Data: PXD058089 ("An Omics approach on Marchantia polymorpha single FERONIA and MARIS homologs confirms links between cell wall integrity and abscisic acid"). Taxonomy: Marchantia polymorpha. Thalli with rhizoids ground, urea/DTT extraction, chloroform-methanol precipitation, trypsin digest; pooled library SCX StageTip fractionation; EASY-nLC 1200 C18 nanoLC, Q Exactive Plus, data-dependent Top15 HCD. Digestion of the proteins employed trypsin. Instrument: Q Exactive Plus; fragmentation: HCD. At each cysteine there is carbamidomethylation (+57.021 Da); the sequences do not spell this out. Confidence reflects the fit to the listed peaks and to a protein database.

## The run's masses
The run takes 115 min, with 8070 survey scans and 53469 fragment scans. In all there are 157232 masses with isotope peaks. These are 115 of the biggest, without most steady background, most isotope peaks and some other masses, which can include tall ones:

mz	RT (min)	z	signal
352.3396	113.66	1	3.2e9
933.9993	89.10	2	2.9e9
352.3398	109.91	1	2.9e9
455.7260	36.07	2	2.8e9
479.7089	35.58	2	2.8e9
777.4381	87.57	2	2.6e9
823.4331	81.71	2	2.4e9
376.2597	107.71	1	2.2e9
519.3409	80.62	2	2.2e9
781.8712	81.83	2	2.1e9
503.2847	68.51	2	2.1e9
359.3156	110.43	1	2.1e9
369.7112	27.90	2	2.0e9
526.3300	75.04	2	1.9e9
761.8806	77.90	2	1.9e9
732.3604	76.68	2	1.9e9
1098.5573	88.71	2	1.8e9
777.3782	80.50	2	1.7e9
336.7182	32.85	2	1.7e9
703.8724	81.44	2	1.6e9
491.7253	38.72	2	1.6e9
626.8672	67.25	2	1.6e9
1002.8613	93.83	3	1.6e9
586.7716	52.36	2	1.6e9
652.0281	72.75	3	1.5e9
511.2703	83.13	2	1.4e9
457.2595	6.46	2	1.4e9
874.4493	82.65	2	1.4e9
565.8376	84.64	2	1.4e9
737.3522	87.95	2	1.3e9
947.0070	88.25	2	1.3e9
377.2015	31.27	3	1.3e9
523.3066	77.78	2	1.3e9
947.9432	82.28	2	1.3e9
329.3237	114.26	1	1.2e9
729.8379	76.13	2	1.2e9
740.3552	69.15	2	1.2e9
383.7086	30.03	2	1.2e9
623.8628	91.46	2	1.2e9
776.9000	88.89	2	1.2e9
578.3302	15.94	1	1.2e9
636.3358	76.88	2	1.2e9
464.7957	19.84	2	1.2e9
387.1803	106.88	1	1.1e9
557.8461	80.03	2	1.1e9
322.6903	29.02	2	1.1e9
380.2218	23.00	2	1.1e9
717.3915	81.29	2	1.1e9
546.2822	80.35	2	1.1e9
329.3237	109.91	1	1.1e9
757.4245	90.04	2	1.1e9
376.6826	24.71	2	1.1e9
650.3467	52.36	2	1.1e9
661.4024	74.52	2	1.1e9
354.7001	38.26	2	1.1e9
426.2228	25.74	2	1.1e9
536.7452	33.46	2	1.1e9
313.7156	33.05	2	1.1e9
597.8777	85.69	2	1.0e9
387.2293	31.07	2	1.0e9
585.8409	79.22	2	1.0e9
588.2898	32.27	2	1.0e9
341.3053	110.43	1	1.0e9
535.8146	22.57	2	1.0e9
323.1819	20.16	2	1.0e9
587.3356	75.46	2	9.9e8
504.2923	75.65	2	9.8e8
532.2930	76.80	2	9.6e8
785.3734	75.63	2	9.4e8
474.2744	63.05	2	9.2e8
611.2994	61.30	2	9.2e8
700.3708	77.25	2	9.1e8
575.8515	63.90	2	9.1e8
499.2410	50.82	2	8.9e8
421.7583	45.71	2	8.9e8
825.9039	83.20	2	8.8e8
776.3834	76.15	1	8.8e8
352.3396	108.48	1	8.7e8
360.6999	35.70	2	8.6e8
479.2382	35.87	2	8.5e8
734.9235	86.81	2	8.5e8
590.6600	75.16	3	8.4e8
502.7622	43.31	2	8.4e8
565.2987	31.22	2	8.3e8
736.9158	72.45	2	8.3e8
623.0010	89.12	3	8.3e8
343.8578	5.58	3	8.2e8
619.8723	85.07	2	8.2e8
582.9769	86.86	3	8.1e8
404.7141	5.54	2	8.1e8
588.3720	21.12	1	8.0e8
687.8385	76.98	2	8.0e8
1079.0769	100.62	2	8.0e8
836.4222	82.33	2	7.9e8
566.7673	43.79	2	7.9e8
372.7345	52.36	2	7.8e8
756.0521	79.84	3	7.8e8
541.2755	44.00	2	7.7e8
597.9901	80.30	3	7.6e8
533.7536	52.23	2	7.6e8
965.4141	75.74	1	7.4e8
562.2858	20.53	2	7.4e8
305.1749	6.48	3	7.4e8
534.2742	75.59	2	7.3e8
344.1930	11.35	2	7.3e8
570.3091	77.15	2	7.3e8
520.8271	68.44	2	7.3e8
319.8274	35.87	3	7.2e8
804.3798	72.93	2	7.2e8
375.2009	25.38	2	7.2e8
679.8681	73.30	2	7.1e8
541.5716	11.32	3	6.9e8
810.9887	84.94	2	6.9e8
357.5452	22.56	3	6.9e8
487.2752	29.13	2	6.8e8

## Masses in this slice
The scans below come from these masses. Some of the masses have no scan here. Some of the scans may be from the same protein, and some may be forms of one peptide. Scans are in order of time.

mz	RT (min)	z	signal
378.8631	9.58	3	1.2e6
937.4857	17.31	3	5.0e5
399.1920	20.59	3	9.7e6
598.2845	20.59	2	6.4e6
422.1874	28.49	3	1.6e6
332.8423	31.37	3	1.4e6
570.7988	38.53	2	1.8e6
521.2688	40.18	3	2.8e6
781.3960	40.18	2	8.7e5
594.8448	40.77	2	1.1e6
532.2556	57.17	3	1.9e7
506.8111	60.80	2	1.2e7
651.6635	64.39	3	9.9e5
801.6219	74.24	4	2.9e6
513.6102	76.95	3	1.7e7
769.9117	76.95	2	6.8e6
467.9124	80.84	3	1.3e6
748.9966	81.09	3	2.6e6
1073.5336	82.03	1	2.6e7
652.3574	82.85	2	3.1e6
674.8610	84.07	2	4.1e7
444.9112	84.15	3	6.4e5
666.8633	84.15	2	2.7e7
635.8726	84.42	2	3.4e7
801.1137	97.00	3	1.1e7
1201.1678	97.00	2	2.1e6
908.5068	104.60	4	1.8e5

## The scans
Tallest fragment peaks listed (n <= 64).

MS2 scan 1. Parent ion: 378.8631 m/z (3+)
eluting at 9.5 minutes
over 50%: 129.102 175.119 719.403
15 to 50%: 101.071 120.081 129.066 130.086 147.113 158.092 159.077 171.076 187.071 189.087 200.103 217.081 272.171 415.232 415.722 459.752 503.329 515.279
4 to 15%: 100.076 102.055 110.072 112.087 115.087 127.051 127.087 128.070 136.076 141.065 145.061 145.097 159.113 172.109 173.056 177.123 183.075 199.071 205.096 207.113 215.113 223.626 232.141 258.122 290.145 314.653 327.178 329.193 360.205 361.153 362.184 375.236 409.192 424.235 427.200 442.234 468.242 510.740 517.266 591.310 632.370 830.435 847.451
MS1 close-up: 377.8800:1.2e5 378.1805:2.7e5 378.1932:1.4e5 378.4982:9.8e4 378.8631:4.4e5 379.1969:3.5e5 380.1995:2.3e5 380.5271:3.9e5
Putative IDs:
1. TDAQSESLRK (confidence 99%)
From: a variant or close relative of Uncharacterized protein (Mp_4g07930, A0AAF6B7L0)
Annotated peaks: 129.102 (y1-18); 719.403 (y6); 147.113 (y1); 217.081 (b2); 415.722 (y7-17(2+)); 101.071 (Q immonium); 189.087 (a2); 503.329 (y4); 415.232 (y7-18(2+)); 130.086 (y1-17); 459.752 (y8(2+)); 102.055 (E immonium); 517.266 (y9(2+)); 632.370 (y5); 112.087 (R-17 immonium); 360.205 (y6(2+)); 830.435 (y7-17); 199.071 (b2-18); 424.235 (y7(2+))

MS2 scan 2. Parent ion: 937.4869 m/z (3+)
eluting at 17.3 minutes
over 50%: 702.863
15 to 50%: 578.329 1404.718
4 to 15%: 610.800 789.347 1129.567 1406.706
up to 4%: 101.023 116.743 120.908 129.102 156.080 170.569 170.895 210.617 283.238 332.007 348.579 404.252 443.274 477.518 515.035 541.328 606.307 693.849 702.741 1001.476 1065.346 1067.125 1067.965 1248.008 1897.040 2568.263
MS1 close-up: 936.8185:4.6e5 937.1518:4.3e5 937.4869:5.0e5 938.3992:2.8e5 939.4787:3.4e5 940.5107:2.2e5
Putative IDs: no reliable match

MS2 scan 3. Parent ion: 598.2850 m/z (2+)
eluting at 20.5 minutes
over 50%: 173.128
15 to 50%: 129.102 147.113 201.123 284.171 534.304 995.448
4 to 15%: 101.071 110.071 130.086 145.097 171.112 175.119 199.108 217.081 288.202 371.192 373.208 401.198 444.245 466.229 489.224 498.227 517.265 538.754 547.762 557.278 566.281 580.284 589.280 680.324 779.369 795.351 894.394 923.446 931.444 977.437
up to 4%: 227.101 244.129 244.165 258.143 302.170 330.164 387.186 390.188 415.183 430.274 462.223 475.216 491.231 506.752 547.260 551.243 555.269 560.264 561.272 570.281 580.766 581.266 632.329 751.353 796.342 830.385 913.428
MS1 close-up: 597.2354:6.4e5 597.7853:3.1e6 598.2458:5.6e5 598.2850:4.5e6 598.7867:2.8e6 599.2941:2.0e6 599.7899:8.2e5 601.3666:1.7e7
Putative IDs:
1. TVTDM[Oxidation]SEQLR (confidence 99%)
From: a variant or close relative of Uncharacterized protein (Mp_4g07930, A0AAF6B7L0)
Annotated peaks: 173.128 (a2); 201.123 (b2); 995.448 (y8); 589.280 (p-18(2+)); 498.227 (y8(2+)); 175.119 (y1); 931.444 (y8-64); 371.192 (EQL internal); 101.071 (Q immonium); 217.081 (TD internal); 466.229 (y8-64(2+)); 489.224 (y8-18(2+)); 566.281 (p-64(2+)); 894.394 (y7); 538.754 (y9-18(2+)); 977.437 (y8-18); 288.202 (y2); 779.369 (y6); 547.762 (y9(2+)); 632.329 (y5); 390.188 (y6(2+)); 302.170 (b3)

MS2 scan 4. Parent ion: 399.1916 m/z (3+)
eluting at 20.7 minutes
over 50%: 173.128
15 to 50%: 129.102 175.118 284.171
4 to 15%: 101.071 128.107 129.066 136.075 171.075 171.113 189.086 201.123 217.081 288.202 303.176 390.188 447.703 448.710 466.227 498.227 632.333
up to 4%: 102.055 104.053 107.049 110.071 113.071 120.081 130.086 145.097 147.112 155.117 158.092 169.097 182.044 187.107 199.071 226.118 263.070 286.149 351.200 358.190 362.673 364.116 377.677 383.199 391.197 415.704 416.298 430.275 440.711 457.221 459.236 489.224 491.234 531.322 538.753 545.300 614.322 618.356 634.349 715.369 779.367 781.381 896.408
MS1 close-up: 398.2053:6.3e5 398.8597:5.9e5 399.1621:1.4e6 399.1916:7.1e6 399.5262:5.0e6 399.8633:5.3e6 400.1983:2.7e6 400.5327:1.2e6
Same neutral mass as scan 3, in a different charge state and at about the same time. Recurring here: that scan's b2, y1, y2, y5, y6, y6(2+) and y8(2+).
Putative IDs:
1. TVTDM[Oxidation]SEQLR (confidence 99%)
From: a variant or close relative of Uncharacterized protein (Mp_4g07930, A0AAF6B7L0)
Annotated peaks: 173.128 (a2); 175.118 (y1); 201.123 (b2); 101.071 (Q immonium); 498.227 (y8(2+)); 217.081 (TD internal); 288.202 (y2); 466.227 (y8-64(2+)); 632.333 (y5); 189.086 (TD-28 internal); 447.703 (y7(2+)); 390.188 (y6(2+)); 415.704 (y7-64(2+)); 358.190 (y6-64(2+)); 199.071 (TD-18 internal); 489.224 (y8-18(2+)); 715.369 (y6-64); 538.753 (y9-18(2+)); 779.367 (y6); 364.116 (TDM[Oxidation] internal); 158.092 (y1-17); 614.322 (y5-18); 545.300 (y4); 102.055 (E immonium); 263.070 (DM[Oxidation] internal); 104.053 (M immonium)

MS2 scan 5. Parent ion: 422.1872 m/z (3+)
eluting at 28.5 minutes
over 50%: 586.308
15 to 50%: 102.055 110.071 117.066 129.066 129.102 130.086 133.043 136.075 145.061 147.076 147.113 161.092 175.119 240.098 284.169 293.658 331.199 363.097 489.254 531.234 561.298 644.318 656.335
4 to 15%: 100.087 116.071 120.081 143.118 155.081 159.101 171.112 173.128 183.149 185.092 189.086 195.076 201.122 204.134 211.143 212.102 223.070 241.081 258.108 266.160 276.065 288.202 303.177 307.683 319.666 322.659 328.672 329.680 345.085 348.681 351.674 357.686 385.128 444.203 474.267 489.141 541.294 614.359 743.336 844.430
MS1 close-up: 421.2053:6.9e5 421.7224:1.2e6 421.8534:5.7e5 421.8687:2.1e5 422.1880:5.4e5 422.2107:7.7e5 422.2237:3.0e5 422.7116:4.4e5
Putative IDs:
1. GSCDSILSCHK at M+1 (confidence 99%)
From: UDENN domain-containing protein (Mp_5g20500, A0AAF6BKF1)
Annotated peaks: 531.234 (y4); 644.318 (y5); 129.102 (y1-18); 117.066 (a2); 147.113 (y1); 133.043 (C(cam) immonium); 110.071 (H immonium); 284.169 (y2); 145.061 (b2); 130.086 (y1-17); 363.097 (SCD internal); 345.085 (SCD-18 internal); 266.160 (y2-18); 444.203 (y3); 385.128 (SCH internal); 844.430 (y7); 489.141 (b5-18); 322.659 (y5(2+))

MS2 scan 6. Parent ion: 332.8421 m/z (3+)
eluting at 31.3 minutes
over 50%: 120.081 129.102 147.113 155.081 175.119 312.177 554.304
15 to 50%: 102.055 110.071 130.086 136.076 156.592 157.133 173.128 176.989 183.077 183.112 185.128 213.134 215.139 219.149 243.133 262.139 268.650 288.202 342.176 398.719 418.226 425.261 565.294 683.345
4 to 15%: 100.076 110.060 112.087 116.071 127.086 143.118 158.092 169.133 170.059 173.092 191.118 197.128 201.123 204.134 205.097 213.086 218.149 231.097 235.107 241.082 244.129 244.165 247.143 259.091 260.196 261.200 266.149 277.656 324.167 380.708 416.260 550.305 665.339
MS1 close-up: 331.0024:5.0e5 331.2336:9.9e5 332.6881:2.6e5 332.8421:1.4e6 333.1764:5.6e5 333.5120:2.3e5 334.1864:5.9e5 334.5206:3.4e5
Putative IDs:
1. EALEELHR (confidence 99%)
From: UDENN domain-containing protein (Mp_5g20500, A0AAF6BKF1)
Annotated peaks: 175.119 (y1); 554.304 (y4); 312.177 (y2); 683.345 (y5); 425.261 (y3); 268.650 (y4-18(2+)); 102.055 (a1); 398.719 (y6(2+)); 156.592 (y2(2+)); 342.176 (y5(2+)); 183.077 (b2-18); 110.071 (H immonium); 213.134 (y3(2+)); 266.149 (y6(3+)); 665.339 (y5-18); 158.092 (y1-17); 173.092 (a2); 112.087 (R-17 immonium); 277.656 (y4(2+))

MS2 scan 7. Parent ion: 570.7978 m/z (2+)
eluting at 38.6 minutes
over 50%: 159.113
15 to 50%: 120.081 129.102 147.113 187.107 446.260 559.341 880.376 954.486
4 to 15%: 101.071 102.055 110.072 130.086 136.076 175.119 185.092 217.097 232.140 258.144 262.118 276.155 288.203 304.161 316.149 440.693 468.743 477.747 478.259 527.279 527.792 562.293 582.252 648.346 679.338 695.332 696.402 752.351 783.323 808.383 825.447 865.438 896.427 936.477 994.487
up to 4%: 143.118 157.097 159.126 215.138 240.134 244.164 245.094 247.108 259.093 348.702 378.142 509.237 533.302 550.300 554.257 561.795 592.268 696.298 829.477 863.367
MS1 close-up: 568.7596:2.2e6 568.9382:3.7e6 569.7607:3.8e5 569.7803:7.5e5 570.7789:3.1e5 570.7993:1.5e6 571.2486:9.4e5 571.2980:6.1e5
Putative IDs:
1. SVEEHLGLEK (confidence 99%)
From: Coenzyme F420 hydrogenase/dehydrogenase beta subunit C-terminal domain-containing protein (Mp_7g02790, A0AAF6BVH7)
Annotated peaks: 159.113 (a2); 954.486 (y8); 187.107 (b2); 129.102 (y1-18); 147.113 (y1); 446.260 (y4); 559.341 (y5); 825.447 (y7); 468.743 (y8-18(2+)); 477.747 (y8(2+)); 696.402 (y6); 130.086 (y1-17); 102.055 (E immonium); 110.072 (H immonium); 936.477 (y8-18); 994.487 (b9); 276.155 (y2); 527.279 (y9(2+)); 582.252 (b5); 258.144 (y2-18); 316.149 (b3); 752.351 (b7); 695.332 (b6); 865.438 (b8); 562.293 (p-18(2+) iso1); 259.093 (EE internal); 561.795 (p-18(2+)); 348.702 (y6(2+)); 554.257 (a5); 509.237 (EEHL internal)

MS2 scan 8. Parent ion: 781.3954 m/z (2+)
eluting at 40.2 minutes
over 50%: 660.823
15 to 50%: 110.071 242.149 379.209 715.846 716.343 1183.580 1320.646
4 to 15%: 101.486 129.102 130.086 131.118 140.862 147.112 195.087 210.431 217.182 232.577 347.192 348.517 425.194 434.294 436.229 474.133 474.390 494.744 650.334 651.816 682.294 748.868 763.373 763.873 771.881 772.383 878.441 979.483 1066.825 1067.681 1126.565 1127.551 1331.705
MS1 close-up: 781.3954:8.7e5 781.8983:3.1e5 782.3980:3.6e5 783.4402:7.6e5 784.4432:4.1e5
Putative IDs:
1. IQHGFTEVTTTAEK (confidence 99%)
From: Uncharacterized protein (Mp_4g07930, A0AAF6B7L0)
Annotated peaks: 660.823 (y12(2+)); 1183.580 (y11); 1320.646 (y12); 110.071 (H immonium); 379.209 (b3); 716.343 (y13-17(2+)); 715.846 (y13-18(2+)); 242.149 (b2); 979.483 (y9); 651.816 (y12-18(2+)); 129.102 (y1-18); 1126.565 (y10); 147.112 (y1); 772.383 (p-18(2+)); 436.229 (b4); 878.441 (y8); 195.087 (HG internal); 130.086 (y1-17); 347.192 (y3); 650.334 (y6)

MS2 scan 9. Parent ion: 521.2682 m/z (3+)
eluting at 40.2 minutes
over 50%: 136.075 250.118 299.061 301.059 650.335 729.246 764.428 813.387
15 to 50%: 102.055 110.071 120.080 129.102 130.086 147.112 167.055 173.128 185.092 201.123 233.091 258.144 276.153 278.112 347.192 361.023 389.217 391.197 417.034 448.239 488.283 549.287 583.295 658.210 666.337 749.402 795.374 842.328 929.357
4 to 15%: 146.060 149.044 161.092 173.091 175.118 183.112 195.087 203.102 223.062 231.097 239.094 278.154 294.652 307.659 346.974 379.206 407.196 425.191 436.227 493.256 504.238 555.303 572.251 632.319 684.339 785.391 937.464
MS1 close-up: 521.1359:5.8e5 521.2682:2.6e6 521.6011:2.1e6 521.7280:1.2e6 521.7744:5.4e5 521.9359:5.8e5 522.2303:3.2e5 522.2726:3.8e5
Same neutral mass as scan 8, at another charge and at about the same time. The peaks in common include scan 8's b3, b4, y1, y3 and y6.
Putative IDs:
1. IQHGFTEVTTTAEK (confidence 99%)
From: Uncharacterized protein (Mp_4g07930, A0AAF6B7L0)
Annotated peaks: 650.335 (y6); 813.387 (b7); 549.287 (y5); 448.239 (y4); 129.102 (y1-18); 110.071 (H immonium); 147.112 (y1); 102.055 (E immonium); 749.402 (y7); 258.144 (y2-18); 120.080 (F immonium); 795.374 (b7-18); 130.086 (y1-17); 276.153 (y2); 666.337 (b6-18); 347.192 (y3); 583.295 (b5); 407.196 (b7(2+)); 379.206 (b3); 684.339 (b6); 632.319 (y6-18); 785.391 (a7); 436.227 (b4); 555.303 (a5)

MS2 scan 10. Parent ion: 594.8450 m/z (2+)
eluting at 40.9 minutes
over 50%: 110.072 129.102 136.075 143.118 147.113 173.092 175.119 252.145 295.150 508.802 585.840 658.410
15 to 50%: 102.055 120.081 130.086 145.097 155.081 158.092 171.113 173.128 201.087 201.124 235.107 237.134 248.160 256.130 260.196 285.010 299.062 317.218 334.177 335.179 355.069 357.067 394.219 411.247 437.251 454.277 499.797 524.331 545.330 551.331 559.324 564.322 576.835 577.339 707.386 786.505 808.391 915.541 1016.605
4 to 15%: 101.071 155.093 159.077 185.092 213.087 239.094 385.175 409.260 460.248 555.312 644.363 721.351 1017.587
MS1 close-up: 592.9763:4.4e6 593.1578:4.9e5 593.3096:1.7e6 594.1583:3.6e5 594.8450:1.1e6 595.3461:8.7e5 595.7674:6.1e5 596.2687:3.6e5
Putative IDs:
1. ATTEKIVEGLK (confidence 99%)
From: Uncharacterized protein (Mp_4g07930, A0AAF6B7L0)
Annotated peaks: 129.102 (y1-18); 147.113 (y1); 508.802 (y9(2+)); 585.840 (p-18(2+)); 173.092 (b2); 658.410 (y6); 786.505 (y7); 559.324 (y10(2+)); 317.218 (y3); 1016.605 (y9); 145.097 (a2); 260.196 (y2); 130.086 (y1-17); 545.330 (y5); 915.541 (y8); 256.130 (b3-18); 102.055 (E immonium); 155.081 (b2-18); 499.797 (y9-18(2+)); 385.175 (b4-18); 644.363 (b6)

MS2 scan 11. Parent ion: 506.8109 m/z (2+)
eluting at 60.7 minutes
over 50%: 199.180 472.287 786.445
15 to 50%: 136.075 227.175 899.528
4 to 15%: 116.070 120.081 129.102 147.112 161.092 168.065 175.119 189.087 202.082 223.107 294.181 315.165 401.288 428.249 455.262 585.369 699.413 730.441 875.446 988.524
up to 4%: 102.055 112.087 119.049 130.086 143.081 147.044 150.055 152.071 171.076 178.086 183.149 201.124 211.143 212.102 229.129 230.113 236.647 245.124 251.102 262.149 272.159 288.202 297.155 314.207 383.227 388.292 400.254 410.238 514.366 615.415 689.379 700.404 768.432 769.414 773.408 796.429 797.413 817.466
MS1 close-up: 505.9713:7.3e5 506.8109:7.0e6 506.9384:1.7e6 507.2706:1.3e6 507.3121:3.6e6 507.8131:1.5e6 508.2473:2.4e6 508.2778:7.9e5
Putative IDs:
1. ILSNIPISR (confidence 99%)
From: ribose-phosphate diphosphokinase (Mp_6g01710, A0AAF6BMI0)
Annotated peaks: 786.445 (y7); 472.287 (y4); 199.180 (a2); 227.175 (b2); 899.528 (y8); 699.413 (y6); 175.119 (y1); 585.369 (y5); 202.082 (SN internal); 315.165 (LSN internal); 428.249 (b4); 455.262 (y4-17); 201.124 (LS internal); 768.432 (y7-18); 410.238 (b4-18); 400.254 (a4); 314.207 (b3); 769.414 (y7-17); 112.087 (R-17 immonium); 297.155 (LSN-18 internal); 262.149 (y2); 245.124 (y2-17); 236.647 (y4(2+)); 211.143 (IP internal); 183.149 (IP-28 internal)
Looks chimeric with: STASALLGEGEDLKK (3+, m/z 506.94): 147.112 (y1); 189.087 (b2); 388.292 (y3); 689.379 (y6); 875.446 (y8); 988.524 (y9)

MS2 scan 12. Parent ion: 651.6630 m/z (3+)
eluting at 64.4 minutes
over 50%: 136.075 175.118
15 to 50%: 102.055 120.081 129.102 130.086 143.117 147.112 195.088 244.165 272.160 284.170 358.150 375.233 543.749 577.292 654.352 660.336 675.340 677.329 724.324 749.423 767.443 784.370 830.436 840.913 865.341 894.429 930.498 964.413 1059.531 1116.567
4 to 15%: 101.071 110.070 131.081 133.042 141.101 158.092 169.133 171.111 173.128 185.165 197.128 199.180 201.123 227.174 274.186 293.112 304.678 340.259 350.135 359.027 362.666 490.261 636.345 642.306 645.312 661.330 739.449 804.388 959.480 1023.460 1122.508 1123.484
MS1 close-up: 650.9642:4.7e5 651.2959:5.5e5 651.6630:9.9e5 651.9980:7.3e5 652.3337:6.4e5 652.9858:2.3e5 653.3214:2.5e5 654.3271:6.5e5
Putative IDs:
1. ETARPVIYEGLM[Oxidation]SDTVR (confidence 99%)
From: Uncharacterized protein (Mp_1g16190, A0AAF6AQR2)
Annotated peaks: 136.075 (Y immonium); 175.118 (y1); 767.443 (b7); 577.292 (y5); 724.324 (y6); 1116.567 (b10); 830.436 (y8-64); 894.429 (y8); 654.352 (b6); 749.423 (b7-18); 930.498 (b8); 143.117 (GL-28 internal); 375.233 (y3); 102.055 (a1); 1059.531 (b9); 201.123 (TV internal); 293.112 (YE internal); 490.261 (y4); 362.666 (y6(2+)); 173.128 (TV-28 internal); 197.128 (PV internal); 350.135 (YEG internal); 1023.460 (y9); 158.092 (y1-17); 274.186 (y2); 169.133 (PV-28 internal); 171.111 (GL internal); 636.345 (b6-18)

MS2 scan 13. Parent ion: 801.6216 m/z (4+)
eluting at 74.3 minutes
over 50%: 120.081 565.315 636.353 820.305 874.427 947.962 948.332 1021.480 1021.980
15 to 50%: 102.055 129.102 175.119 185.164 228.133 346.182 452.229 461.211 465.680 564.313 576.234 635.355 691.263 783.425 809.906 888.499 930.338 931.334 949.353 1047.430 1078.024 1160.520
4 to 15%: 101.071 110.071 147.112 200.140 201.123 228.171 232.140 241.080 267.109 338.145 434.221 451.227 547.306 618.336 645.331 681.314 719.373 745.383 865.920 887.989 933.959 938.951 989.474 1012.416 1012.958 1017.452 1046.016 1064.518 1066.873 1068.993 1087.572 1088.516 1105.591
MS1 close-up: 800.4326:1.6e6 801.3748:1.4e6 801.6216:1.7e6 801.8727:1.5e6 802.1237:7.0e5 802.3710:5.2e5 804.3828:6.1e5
Putative IDs: no confident match

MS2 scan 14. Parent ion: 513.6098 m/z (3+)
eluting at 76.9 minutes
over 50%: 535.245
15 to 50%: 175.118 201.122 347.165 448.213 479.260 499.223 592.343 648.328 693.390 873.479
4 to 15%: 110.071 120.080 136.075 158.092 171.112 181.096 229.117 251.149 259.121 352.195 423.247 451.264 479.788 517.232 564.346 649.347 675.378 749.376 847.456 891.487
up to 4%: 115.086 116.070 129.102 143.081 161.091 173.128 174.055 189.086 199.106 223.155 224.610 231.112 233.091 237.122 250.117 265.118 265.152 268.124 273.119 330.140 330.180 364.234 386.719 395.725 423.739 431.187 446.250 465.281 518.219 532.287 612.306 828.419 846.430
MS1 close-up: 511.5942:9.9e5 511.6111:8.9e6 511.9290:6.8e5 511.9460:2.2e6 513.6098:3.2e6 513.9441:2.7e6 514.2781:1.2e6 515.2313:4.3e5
Putative IDs:
1. DLLHITPTISTGDR (confidence 99%)
From: Coenzyme F420 hydrogenase/dehydrogenase beta subunit C-terminal domain-containing protein (Mp_7g02790, A0AAF6BVH7)
Annotated peaks: 535.245 (y5); 693.390 (b6); 448.213 (y4); 592.343 (b5); 175.118 (y1); 479.260 (b4); 347.165 (y3); 201.122 (a2); 873.479 (b8-18); 648.328 (y6); 110.071 (H immonium); 891.487 (b8); 251.149 (LH internal); 229.117 (b2); 675.378 (b6-18); 749.376 (y7); 352.195 (HIT internal); 259.121 (y5-18(2+)); 171.112 (TP-28 internal); 181.096 (TP-18 internal); 517.232 (y5-18); 158.092 (y1-17); 451.264 (a4); 564.346 (a5); 330.140 (y3-17); 223.155 (LH-28 internal); 161.091 (ST-28 internal); 199.106 (TP internal); 364.234 (LLH internal); 189.086 (ST internal); 446.250 (b8(2+)); 268.124 (y5(2+)); 518.219 (y5-17); 273.119 (y2-17); 846.430 (y8); 828.419 (y8-18); 465.281 (LHIT internal); 395.725 (b7(2+)); 386.719 (b7-18(2+)); 224.610 (y4(2+)); 431.187 (y4-17)

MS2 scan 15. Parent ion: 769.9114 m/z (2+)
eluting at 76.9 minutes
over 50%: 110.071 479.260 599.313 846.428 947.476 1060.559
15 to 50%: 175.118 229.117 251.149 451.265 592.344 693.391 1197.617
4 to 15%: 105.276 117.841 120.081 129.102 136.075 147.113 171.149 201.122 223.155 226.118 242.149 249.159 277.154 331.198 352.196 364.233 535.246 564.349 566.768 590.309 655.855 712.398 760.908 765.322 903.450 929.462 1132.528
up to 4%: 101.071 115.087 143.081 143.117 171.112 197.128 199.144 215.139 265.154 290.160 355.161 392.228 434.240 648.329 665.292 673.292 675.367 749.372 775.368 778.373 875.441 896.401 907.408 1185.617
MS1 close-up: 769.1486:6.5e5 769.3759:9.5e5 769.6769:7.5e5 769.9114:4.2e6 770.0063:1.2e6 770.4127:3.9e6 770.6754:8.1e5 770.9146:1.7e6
Same neutral mass as scan 14, in a different charge state and at about the same time. Recurring here: that scan's b4, b5, b6, y1, y5, y6, y7 and y8.
Putative IDs:
1. DLLHITPTISTGDR (confidence 99%)
From: Coenzyme F420 hydrogenase/dehydrogenase beta subunit C-terminal domain-containing protein (Mp_7g02790, A0AAF6BVH7)
Annotated peaks: 947.476 (y9); 479.260 (b4); 1060.559 (y10); 846.428 (y8); 599.313 (y11(2+)); 110.071 (H immonium); 592.344 (b5); 251.149 (LH internal); 175.118 (y1); 693.391 (b6); 229.117 (b2); 451.265 (a4); 1197.617 (y11); 223.155 (LH-28 internal); 760.908 (p-18(2+)); 201.122 (a2); 564.349 (a5); 655.855 (y12(2+)); 364.233 (LLH internal); 352.196 (HIT internal); 535.246 (y5); 590.309 (y11-18(2+)); 712.398 (y13(2+)); 929.462 (y9-18); 197.128 (IT-18 internal); 749.372 (y7); 215.139 (IT internal); 648.329 (y6)

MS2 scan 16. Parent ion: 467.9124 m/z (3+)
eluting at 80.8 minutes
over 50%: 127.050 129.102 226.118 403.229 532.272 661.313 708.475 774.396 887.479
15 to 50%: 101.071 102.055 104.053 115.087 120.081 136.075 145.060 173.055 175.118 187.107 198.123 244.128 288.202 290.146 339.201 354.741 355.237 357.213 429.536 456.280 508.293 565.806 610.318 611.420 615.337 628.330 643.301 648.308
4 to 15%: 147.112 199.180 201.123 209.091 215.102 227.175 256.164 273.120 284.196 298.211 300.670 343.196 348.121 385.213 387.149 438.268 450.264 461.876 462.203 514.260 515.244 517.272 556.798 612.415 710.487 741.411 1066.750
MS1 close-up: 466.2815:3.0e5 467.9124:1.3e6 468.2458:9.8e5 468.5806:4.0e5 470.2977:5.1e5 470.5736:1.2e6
Putative IDs:
1. GDVDKLIEELRD (confidence 99%)
From: Coenzyme F420 hydrogenase/dehydrogenase beta subunit C-terminal domain-containing protein (Mp_7g02790, A0AAF6BVH7)
Annotated peaks: 661.313 (y5); 774.396 (y6); 887.479 (y7); 532.272 (y4); 403.229 (y3); 628.330 (b6); 173.055 (b2); 244.128 (a3); 145.060 (a2); 565.806 (y9(2+)); 357.213 (DKL internal); 187.107 (DV-28 internal); 290.146 (y2); 508.293 (y8(2+)); 456.280 (VDKL internal); 102.055 (E immonium); 615.337 (y10(2+)); 643.301 (y5-18); 610.318 (b6-18); 343.196 (VDK internal); 199.180 (LI-28 internal); 741.411 (b7); 273.120 (y2-17); 215.102 (DV internal); 515.244 (b5); 385.213 (y3-18); 514.260 (y4-18); 387.149 (b4); 227.175 (LI internal); 556.798 (b10(2+))

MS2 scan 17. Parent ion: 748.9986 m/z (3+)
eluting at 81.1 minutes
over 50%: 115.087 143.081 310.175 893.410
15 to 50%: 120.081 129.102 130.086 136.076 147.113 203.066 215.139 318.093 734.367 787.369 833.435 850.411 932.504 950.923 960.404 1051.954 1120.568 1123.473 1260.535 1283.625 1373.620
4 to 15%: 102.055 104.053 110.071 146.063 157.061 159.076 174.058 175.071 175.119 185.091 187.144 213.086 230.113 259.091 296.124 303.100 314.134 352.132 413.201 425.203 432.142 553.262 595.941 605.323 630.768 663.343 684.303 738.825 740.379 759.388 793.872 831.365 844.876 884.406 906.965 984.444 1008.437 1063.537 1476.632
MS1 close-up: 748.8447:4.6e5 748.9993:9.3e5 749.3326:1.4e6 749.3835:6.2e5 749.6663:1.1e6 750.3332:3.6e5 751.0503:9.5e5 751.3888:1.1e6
Putative IDs:
1. AASDDPDTVLHYEFMQDYK (confidence 99%)
From: Coenzyme F420 hydrogenase/dehydrogenase beta subunit C-terminal domain-containing protein (Mp_7g02790, A0AAF6BVH7)
Annotated peaks: 115.087 (a2); 893.410 (y14(2+)); 143.081 (b2); 310.175 (y2); 136.076 (Y immonium); 1260.535 (y9); 318.093 (SDD internal); 129.102 (y1-18); 147.113 (y1); 1123.473 (y8); 1051.954 (y17(2+)); 120.081 (F immonium); 203.066 (SD internal); 950.923 (y15(2+)); 1373.620 (y10); 787.369 (y12(2+)); 130.086 (y1-17); 960.404 (y7); 104.053 (M immonium); 230.113 (b3); 1008.437 (y16(2+)); 314.134 (PDT internal); 102.055 (E immonium); 844.876 (y13(2+)); 884.406 (y14-18(2+)); 159.076 (AS internal); 831.365 (y6); 185.091 (DP-28 internal); 213.086 (DP internal); 175.071 (SD-28 internal); 425.203 (y3); 110.071 (H immonium); 553.262 (y4); 296.124 (PDT-18 internal); 630.768 (y9(2+)); 413.201 (PDTV internal); 684.303 (y5); 663.343 (PDTVLH internal)

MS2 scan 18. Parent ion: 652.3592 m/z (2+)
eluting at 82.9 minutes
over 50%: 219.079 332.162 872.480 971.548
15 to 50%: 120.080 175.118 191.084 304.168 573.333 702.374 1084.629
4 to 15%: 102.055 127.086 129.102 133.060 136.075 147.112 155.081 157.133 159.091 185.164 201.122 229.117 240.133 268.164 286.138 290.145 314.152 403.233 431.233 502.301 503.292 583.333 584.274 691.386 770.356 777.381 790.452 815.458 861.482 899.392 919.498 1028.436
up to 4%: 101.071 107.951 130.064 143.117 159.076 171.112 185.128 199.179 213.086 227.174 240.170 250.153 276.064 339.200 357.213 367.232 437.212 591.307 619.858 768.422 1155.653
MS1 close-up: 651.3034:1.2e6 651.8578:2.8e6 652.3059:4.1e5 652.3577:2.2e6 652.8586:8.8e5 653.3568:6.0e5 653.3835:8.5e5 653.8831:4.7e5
Putative IDs:
1. M[Oxidation]ALVGLEAVIDR at M+1 (confidence 99%)
From: Uncharacterized protein (Mp_4g07930, A0AAF6B7L0)
Annotated peaks: 872.480 (y8); 332.162 (b3); 971.548 (y9); 219.079 (b2); 175.118 (y1); 191.084 (a2); 1084.629 (y10); 702.374 (y6); 304.168 (a3); 573.333 (y5); 268.164 (b3-64); 403.233 (y3); 815.458 (y7); 431.233 (b4); 290.145 (y2); 102.055 (E immonium); 201.122 (ID-28 internal); 229.117 (ID internal); 155.081 (b2-64); 502.301 (y4); 157.133 (AL-28 internal); 314.152 (b3-18); 171.112 (GL internal); 367.232 (b4-64); 143.117 (GL-28 internal); 185.128 (AL internal); 619.858 (p-64(2+))

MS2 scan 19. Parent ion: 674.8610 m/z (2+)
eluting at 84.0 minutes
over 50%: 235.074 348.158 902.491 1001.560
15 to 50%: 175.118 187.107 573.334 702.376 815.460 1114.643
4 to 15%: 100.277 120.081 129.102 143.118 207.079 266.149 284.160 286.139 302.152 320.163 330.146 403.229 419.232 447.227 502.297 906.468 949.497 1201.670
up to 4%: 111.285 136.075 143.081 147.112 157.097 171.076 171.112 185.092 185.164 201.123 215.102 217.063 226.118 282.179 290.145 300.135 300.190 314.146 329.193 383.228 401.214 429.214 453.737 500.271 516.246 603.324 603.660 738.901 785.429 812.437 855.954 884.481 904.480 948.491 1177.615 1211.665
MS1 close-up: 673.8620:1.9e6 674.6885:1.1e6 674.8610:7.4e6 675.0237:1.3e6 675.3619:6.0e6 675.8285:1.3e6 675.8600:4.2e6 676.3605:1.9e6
Putative IDs:
1. M[Oxidation]SLVSLEAVIDR (confidence 99%)
From: a variant or close relative of Uncharacterized protein (Mp_4g07930, A0AAF6B7L0)
Annotated peaks: 902.491 (y8); 348.158 (b3); 1001.560 (y9); 235.074 (b2); 702.376 (y6); 175.118 (y1); 815.460 (y7); 187.107 (VS internal); 573.334 (y5); 1114.643 (y10); 330.146 (b3-18); 207.079 (a2); 320.163 (a3); 284.160 (b3-64); 403.229 (y3); 447.227 (b4); 419.232 (a4); 502.297 (y4); 1201.670 (y11); 143.118 (AV-28 internal); 290.145 (y2); 201.123 (SL internal); 171.076 (b2-64); 217.063 (b2-18); 171.112 (AV internal); 884.481 (y8-18); 300.190 (SLV internal); 383.228 (b4-64); 282.179 (SLV-18 internal); 516.246 (b5-18); 429.214 (b4-18)

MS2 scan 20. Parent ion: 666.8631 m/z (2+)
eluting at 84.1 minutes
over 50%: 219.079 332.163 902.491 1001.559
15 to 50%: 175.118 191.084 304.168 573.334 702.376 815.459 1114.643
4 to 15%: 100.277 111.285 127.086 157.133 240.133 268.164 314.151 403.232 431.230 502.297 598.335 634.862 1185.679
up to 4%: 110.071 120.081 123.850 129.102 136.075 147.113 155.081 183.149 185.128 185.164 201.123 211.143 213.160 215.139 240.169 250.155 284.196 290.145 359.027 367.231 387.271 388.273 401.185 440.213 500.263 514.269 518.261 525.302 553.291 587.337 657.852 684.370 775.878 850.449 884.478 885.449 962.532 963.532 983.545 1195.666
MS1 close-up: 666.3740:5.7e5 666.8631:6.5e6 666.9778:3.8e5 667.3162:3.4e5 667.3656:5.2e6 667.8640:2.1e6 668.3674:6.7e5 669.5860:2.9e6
Putative IDs:
1. M[Oxidation]ALVSLEAVIDR (confidence 98%)
From: Uncharacterized protein (Mp_4g07930, A0AAF6B7L0)
Annotated peaks: 902.491 (y8); 332.163 (b3); 1001.559 (y9); 219.079 (b2); 191.084 (a2); 1114.643 (y10); 175.118 (y1); 702.376 (y6); 815.459 (y7); 304.168 (a3); 573.334 (y5); 268.164 (b3-64); 403.232 (y3); 431.230 (b4); 634.862 (p-64(2+)); 1185.679 (y11); 502.297 (y4); 157.133 (AL-28 internal); 314.151 (b3-18); 290.145 (y2); 185.164 (LV-28 internal); 155.081 (b2-64); 367.231 (b4-64); 884.478 (y8-18); 185.128 (AL internal); 213.160 (LV internal); 657.852 (p-18(2+)); 201.123 (SL internal); 983.545 (y9-18); 284.196 (ALV internal); 684.370 (y6-18); 518.261 (b5)

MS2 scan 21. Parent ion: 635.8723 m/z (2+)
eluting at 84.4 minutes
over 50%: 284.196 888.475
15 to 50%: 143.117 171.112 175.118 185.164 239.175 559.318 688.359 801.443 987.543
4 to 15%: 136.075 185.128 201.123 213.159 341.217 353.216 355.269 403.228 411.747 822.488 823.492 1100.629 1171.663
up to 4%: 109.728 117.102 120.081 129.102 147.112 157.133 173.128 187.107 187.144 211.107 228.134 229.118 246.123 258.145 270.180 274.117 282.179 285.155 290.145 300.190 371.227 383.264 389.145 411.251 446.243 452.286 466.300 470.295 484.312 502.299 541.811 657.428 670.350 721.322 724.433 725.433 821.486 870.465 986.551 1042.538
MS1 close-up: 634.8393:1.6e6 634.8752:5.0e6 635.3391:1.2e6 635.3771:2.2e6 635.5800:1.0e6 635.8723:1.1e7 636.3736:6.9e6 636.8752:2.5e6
Putative IDs:
1. VALVSLEGVIDR (confidence 99%)
From: a variant or close relative of Uncharacterized protein (Mp_4g07930, A0AAF6B7L0)
Annotated peaks: 888.475 (y8); 284.196 (b3); 171.112 (b2); 987.543 (y9); 559.318 (y5); 688.359 (y6); 801.443 (y7); 185.164 (LV-28 internal); 175.118 (y1); 143.117 (a2); 1100.629 (y10); 355.269 (a4); 213.159 (LV internal); 201.123 (SL internal); 403.228 (y3); 185.128 (AL internal); 1171.663 (y11); 282.179 (LVS-18 internal); 383.264 (b4); 371.227 (ALVS internal); 290.145 (y2); 187.107 (VS internal); 502.299 (y4); 300.190 (LVS internal); 870.465 (y8-18); 670.350 (y6-18); 229.118 (ID internal); 173.128 (SL-28 internal); 452.286 (b5-18); 157.133 (AL-28 internal); 270.180 (GVI internal); 541.811 (y10-18(2+)); 470.295 (b5)

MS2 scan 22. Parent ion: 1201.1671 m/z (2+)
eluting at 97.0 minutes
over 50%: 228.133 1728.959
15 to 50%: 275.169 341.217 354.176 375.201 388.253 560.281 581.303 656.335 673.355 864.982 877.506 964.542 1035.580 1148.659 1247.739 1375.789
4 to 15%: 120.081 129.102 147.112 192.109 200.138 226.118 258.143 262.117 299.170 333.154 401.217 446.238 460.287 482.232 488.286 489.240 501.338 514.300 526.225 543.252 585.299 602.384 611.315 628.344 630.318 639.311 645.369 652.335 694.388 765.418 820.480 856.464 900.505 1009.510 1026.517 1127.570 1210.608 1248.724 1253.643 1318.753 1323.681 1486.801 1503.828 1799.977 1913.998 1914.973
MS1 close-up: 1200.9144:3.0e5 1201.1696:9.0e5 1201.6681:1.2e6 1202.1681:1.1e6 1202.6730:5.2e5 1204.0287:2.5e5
Putative IDs:
1. INIFNAPQQGAVIASGFATIIQK (confidence 99%)
From: Uncharacterized protein (Mp_4g07930, A0AAF6B7L0)
Annotated peaks: 1728.959 (y17); 228.133 (b2); 673.355 (b6); 1035.580 (y10); 1148.659 (y11); 341.217 (b3); 864.982 (y17(2+)); 1375.789 (y14); 388.253 (y3); 964.542 (y9); 656.335 (b6-17); 1247.739 (y12); 354.176 (PQQ internal); 581.303 (PQQGAV internal); 877.506 (y8); 375.201 (NIF internal); 275.169 (y2); 226.118 (PQ internal); 900.505 (y18(2+)); 585.299 (b5-17); 501.338 (y4); 333.154 (FNA internal); 602.384 (y5); 446.238 (IFNA internal); 1503.828 (y15); 645.369 (a6); 120.081 (F immonium); 1318.753 (y13); 856.464 (y17-17(2+)); 262.117 (FN internal); 147.112 (y1); 258.143 (y2-17); 1486.801 (y15-17); 1026.517 (b9); 1253.643 (b12); 482.232 (PQQGA internal); 820.480 (y7); 489.240 (NIFN internal); 200.138 (a2); 1009.510 (b9-17); 129.102 (y1-18); 460.287 (a4); 488.286 (b4)

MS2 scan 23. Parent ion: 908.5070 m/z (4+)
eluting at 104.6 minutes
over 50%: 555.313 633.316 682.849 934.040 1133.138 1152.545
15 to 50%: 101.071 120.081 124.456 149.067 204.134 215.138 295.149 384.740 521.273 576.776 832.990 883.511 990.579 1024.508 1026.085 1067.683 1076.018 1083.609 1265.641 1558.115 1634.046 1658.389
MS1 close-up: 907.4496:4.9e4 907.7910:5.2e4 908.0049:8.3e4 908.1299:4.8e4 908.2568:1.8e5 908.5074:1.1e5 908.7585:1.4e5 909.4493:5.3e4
Putative IDs:
1. VTSGPLPDADAQLVVDALTTFVQVHQALLNVVIGK at M+2 (confidence 45%)
2. VTSGPLPDADAQIVVDALTTFVQVHQALLNVVIGK at M+2 (confidence 45%)
From: Uncharacterized protein (Mp_4g07930, A0AAF6B7L0)
Annotated peaks (first sequence): 934.040 (y17(2+)); 1133.138 (y21(2+)); 1152.545 (b12); 555.313 (b6); 1265.641 (b13); 120.081 (F immonium); 1083.609 (y20(2+)); 883.511 (y16(2+)); 1024.508 (b11); 990.579 (y18(2+)); 832.990 (y15(2+)); 101.071 (Q immonium); 1026.085 (y19(2+)); 215.138 (LT internal); 204.134 (y2)

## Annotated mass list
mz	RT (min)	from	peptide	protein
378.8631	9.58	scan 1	TDAQSESLRK	a variant or close relative of Uncharacterized protein (A0AAF6B7L0)
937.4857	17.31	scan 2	unknown	-
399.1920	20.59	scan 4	TVTDM[Oxidation]SEQLR	a variant or close relative of Uncharacterized protein (A0AAF6B7L0)
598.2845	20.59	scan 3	TVTDM[Oxidation]SEQLR	a variant or close relative of Uncharacterized protein (A0AAF6B7L0)
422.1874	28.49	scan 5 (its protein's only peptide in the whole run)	GSCDSILSCHK at M+1	UDENN domain-containing protein (A0AAF6BKF1) (rests on one peptide)
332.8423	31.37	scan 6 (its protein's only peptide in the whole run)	EALEELHR	UDENN domain-containing protein (A0AAF6BKF1) (rests on one peptide)
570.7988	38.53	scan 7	SVEEHLGLEK	Coenzyme F420 hydrogenase/dehydrogenase beta subunit C-terminal domain-containing protein (A0AAF6BVH7)
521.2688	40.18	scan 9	IQHGFTEVTTTAEK	Uncharacterized protein (A0AAF6B7L0)
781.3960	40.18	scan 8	IQHGFTEVTTTAEK	Uncharacterized protein (A0AAF6B7L0)
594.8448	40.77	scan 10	ATTEKIVEGLK	Uncharacterized protein (A0AAF6B7L0)
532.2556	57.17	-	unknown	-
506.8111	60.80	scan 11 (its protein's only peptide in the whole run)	ILSNIPISR	ribose-phosphate diphosphokinase (A0AAF6BMI0) (rests on one peptide)
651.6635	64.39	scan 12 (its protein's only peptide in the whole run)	ETARPVIYEGLM[Oxidation]SDTVR	Uncharacterized protein (A0AAF6AQR2) (rests on one peptide)
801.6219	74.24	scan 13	unknown	-
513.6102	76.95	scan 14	DLLHITPTISTGDR	Coenzyme F420 hydrogenase/dehydrogenase beta subunit C-terminal domain-containing protein (A0AAF6BVH7)
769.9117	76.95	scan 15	DLLHITPTISTGDR	Coenzyme F420 hydrogenase/dehydrogenase beta subunit C-terminal domain-containing protein (A0AAF6BVH7)
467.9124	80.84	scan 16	GDVDKLIEELRD	Coenzyme F420 hydrogenase/dehydrogenase beta subunit C-terminal domain-containing protein (A0AAF6BVH7)
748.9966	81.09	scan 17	AASDDPDTVLHYEFMQDYK	Coenzyme F420 hydrogenase/dehydrogenase beta subunit C-terminal domain-containing protein (A0AAF6BVH7)
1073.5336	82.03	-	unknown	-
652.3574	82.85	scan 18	M[Oxidation]ALVGLEAVIDR at M+1	Uncharacterized protein (A0AAF6B7L0)
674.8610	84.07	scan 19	M[Oxidation]SLVSLEAVIDR	a variant or close relative of Uncharacterized protein (A0AAF6B7L0)
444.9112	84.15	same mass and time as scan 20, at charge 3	M[Oxidation]ALVSLEAVIDR	Uncharacterized protein (A0AAF6B7L0)
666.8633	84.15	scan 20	M[Oxidation]ALVSLEAVIDR	Uncharacterized protein (A0AAF6B7L0)
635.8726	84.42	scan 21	VALVSLEGVIDR	a variant or close relative of Uncharacterized protein (A0AAF6B7L0)
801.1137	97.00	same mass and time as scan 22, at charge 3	INIFNAPQQGAVIASGFATIIQK	Uncharacterized protein (A0AAF6B7L0)
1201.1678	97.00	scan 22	INIFNAPQQGAVIASGFATIIQK	Uncharacterized protein (A0AAF6B7L0)
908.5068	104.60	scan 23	VTSGPLPDADAQLVVDALTTFVQVHQALLNVVIGK at M+2 (I or L uncertain)	Uncharacterized protein (A0AAF6B7L0)

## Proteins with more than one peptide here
- Scans 1, 3, 4, 8, 9, 10, 18, 19, 20, 21, 22 and 23: 10 peptides of Uncharacterized protein (Mp_4g07930, A0AAF6B7L0) or of its close relatives.
- Scans 5 and 6: 2 peptides of UDENN domain-containing protein (Mp_5g20500, A0AAF6BKF1). These scans cover residues 148-155 and 1083-1093 of its 1218 residues.
- Scans 7, 14, 15, 16 and 17: 4 peptides of Coenzyme F420 hydrogenase/dehydrogenase beta subunit C-terminal domain-containing protein (Mp_7g02790, A0AAF6BVH7). These scans cover residues 228-237, 260-278, 360-373 and 463-474 of its 474 residues.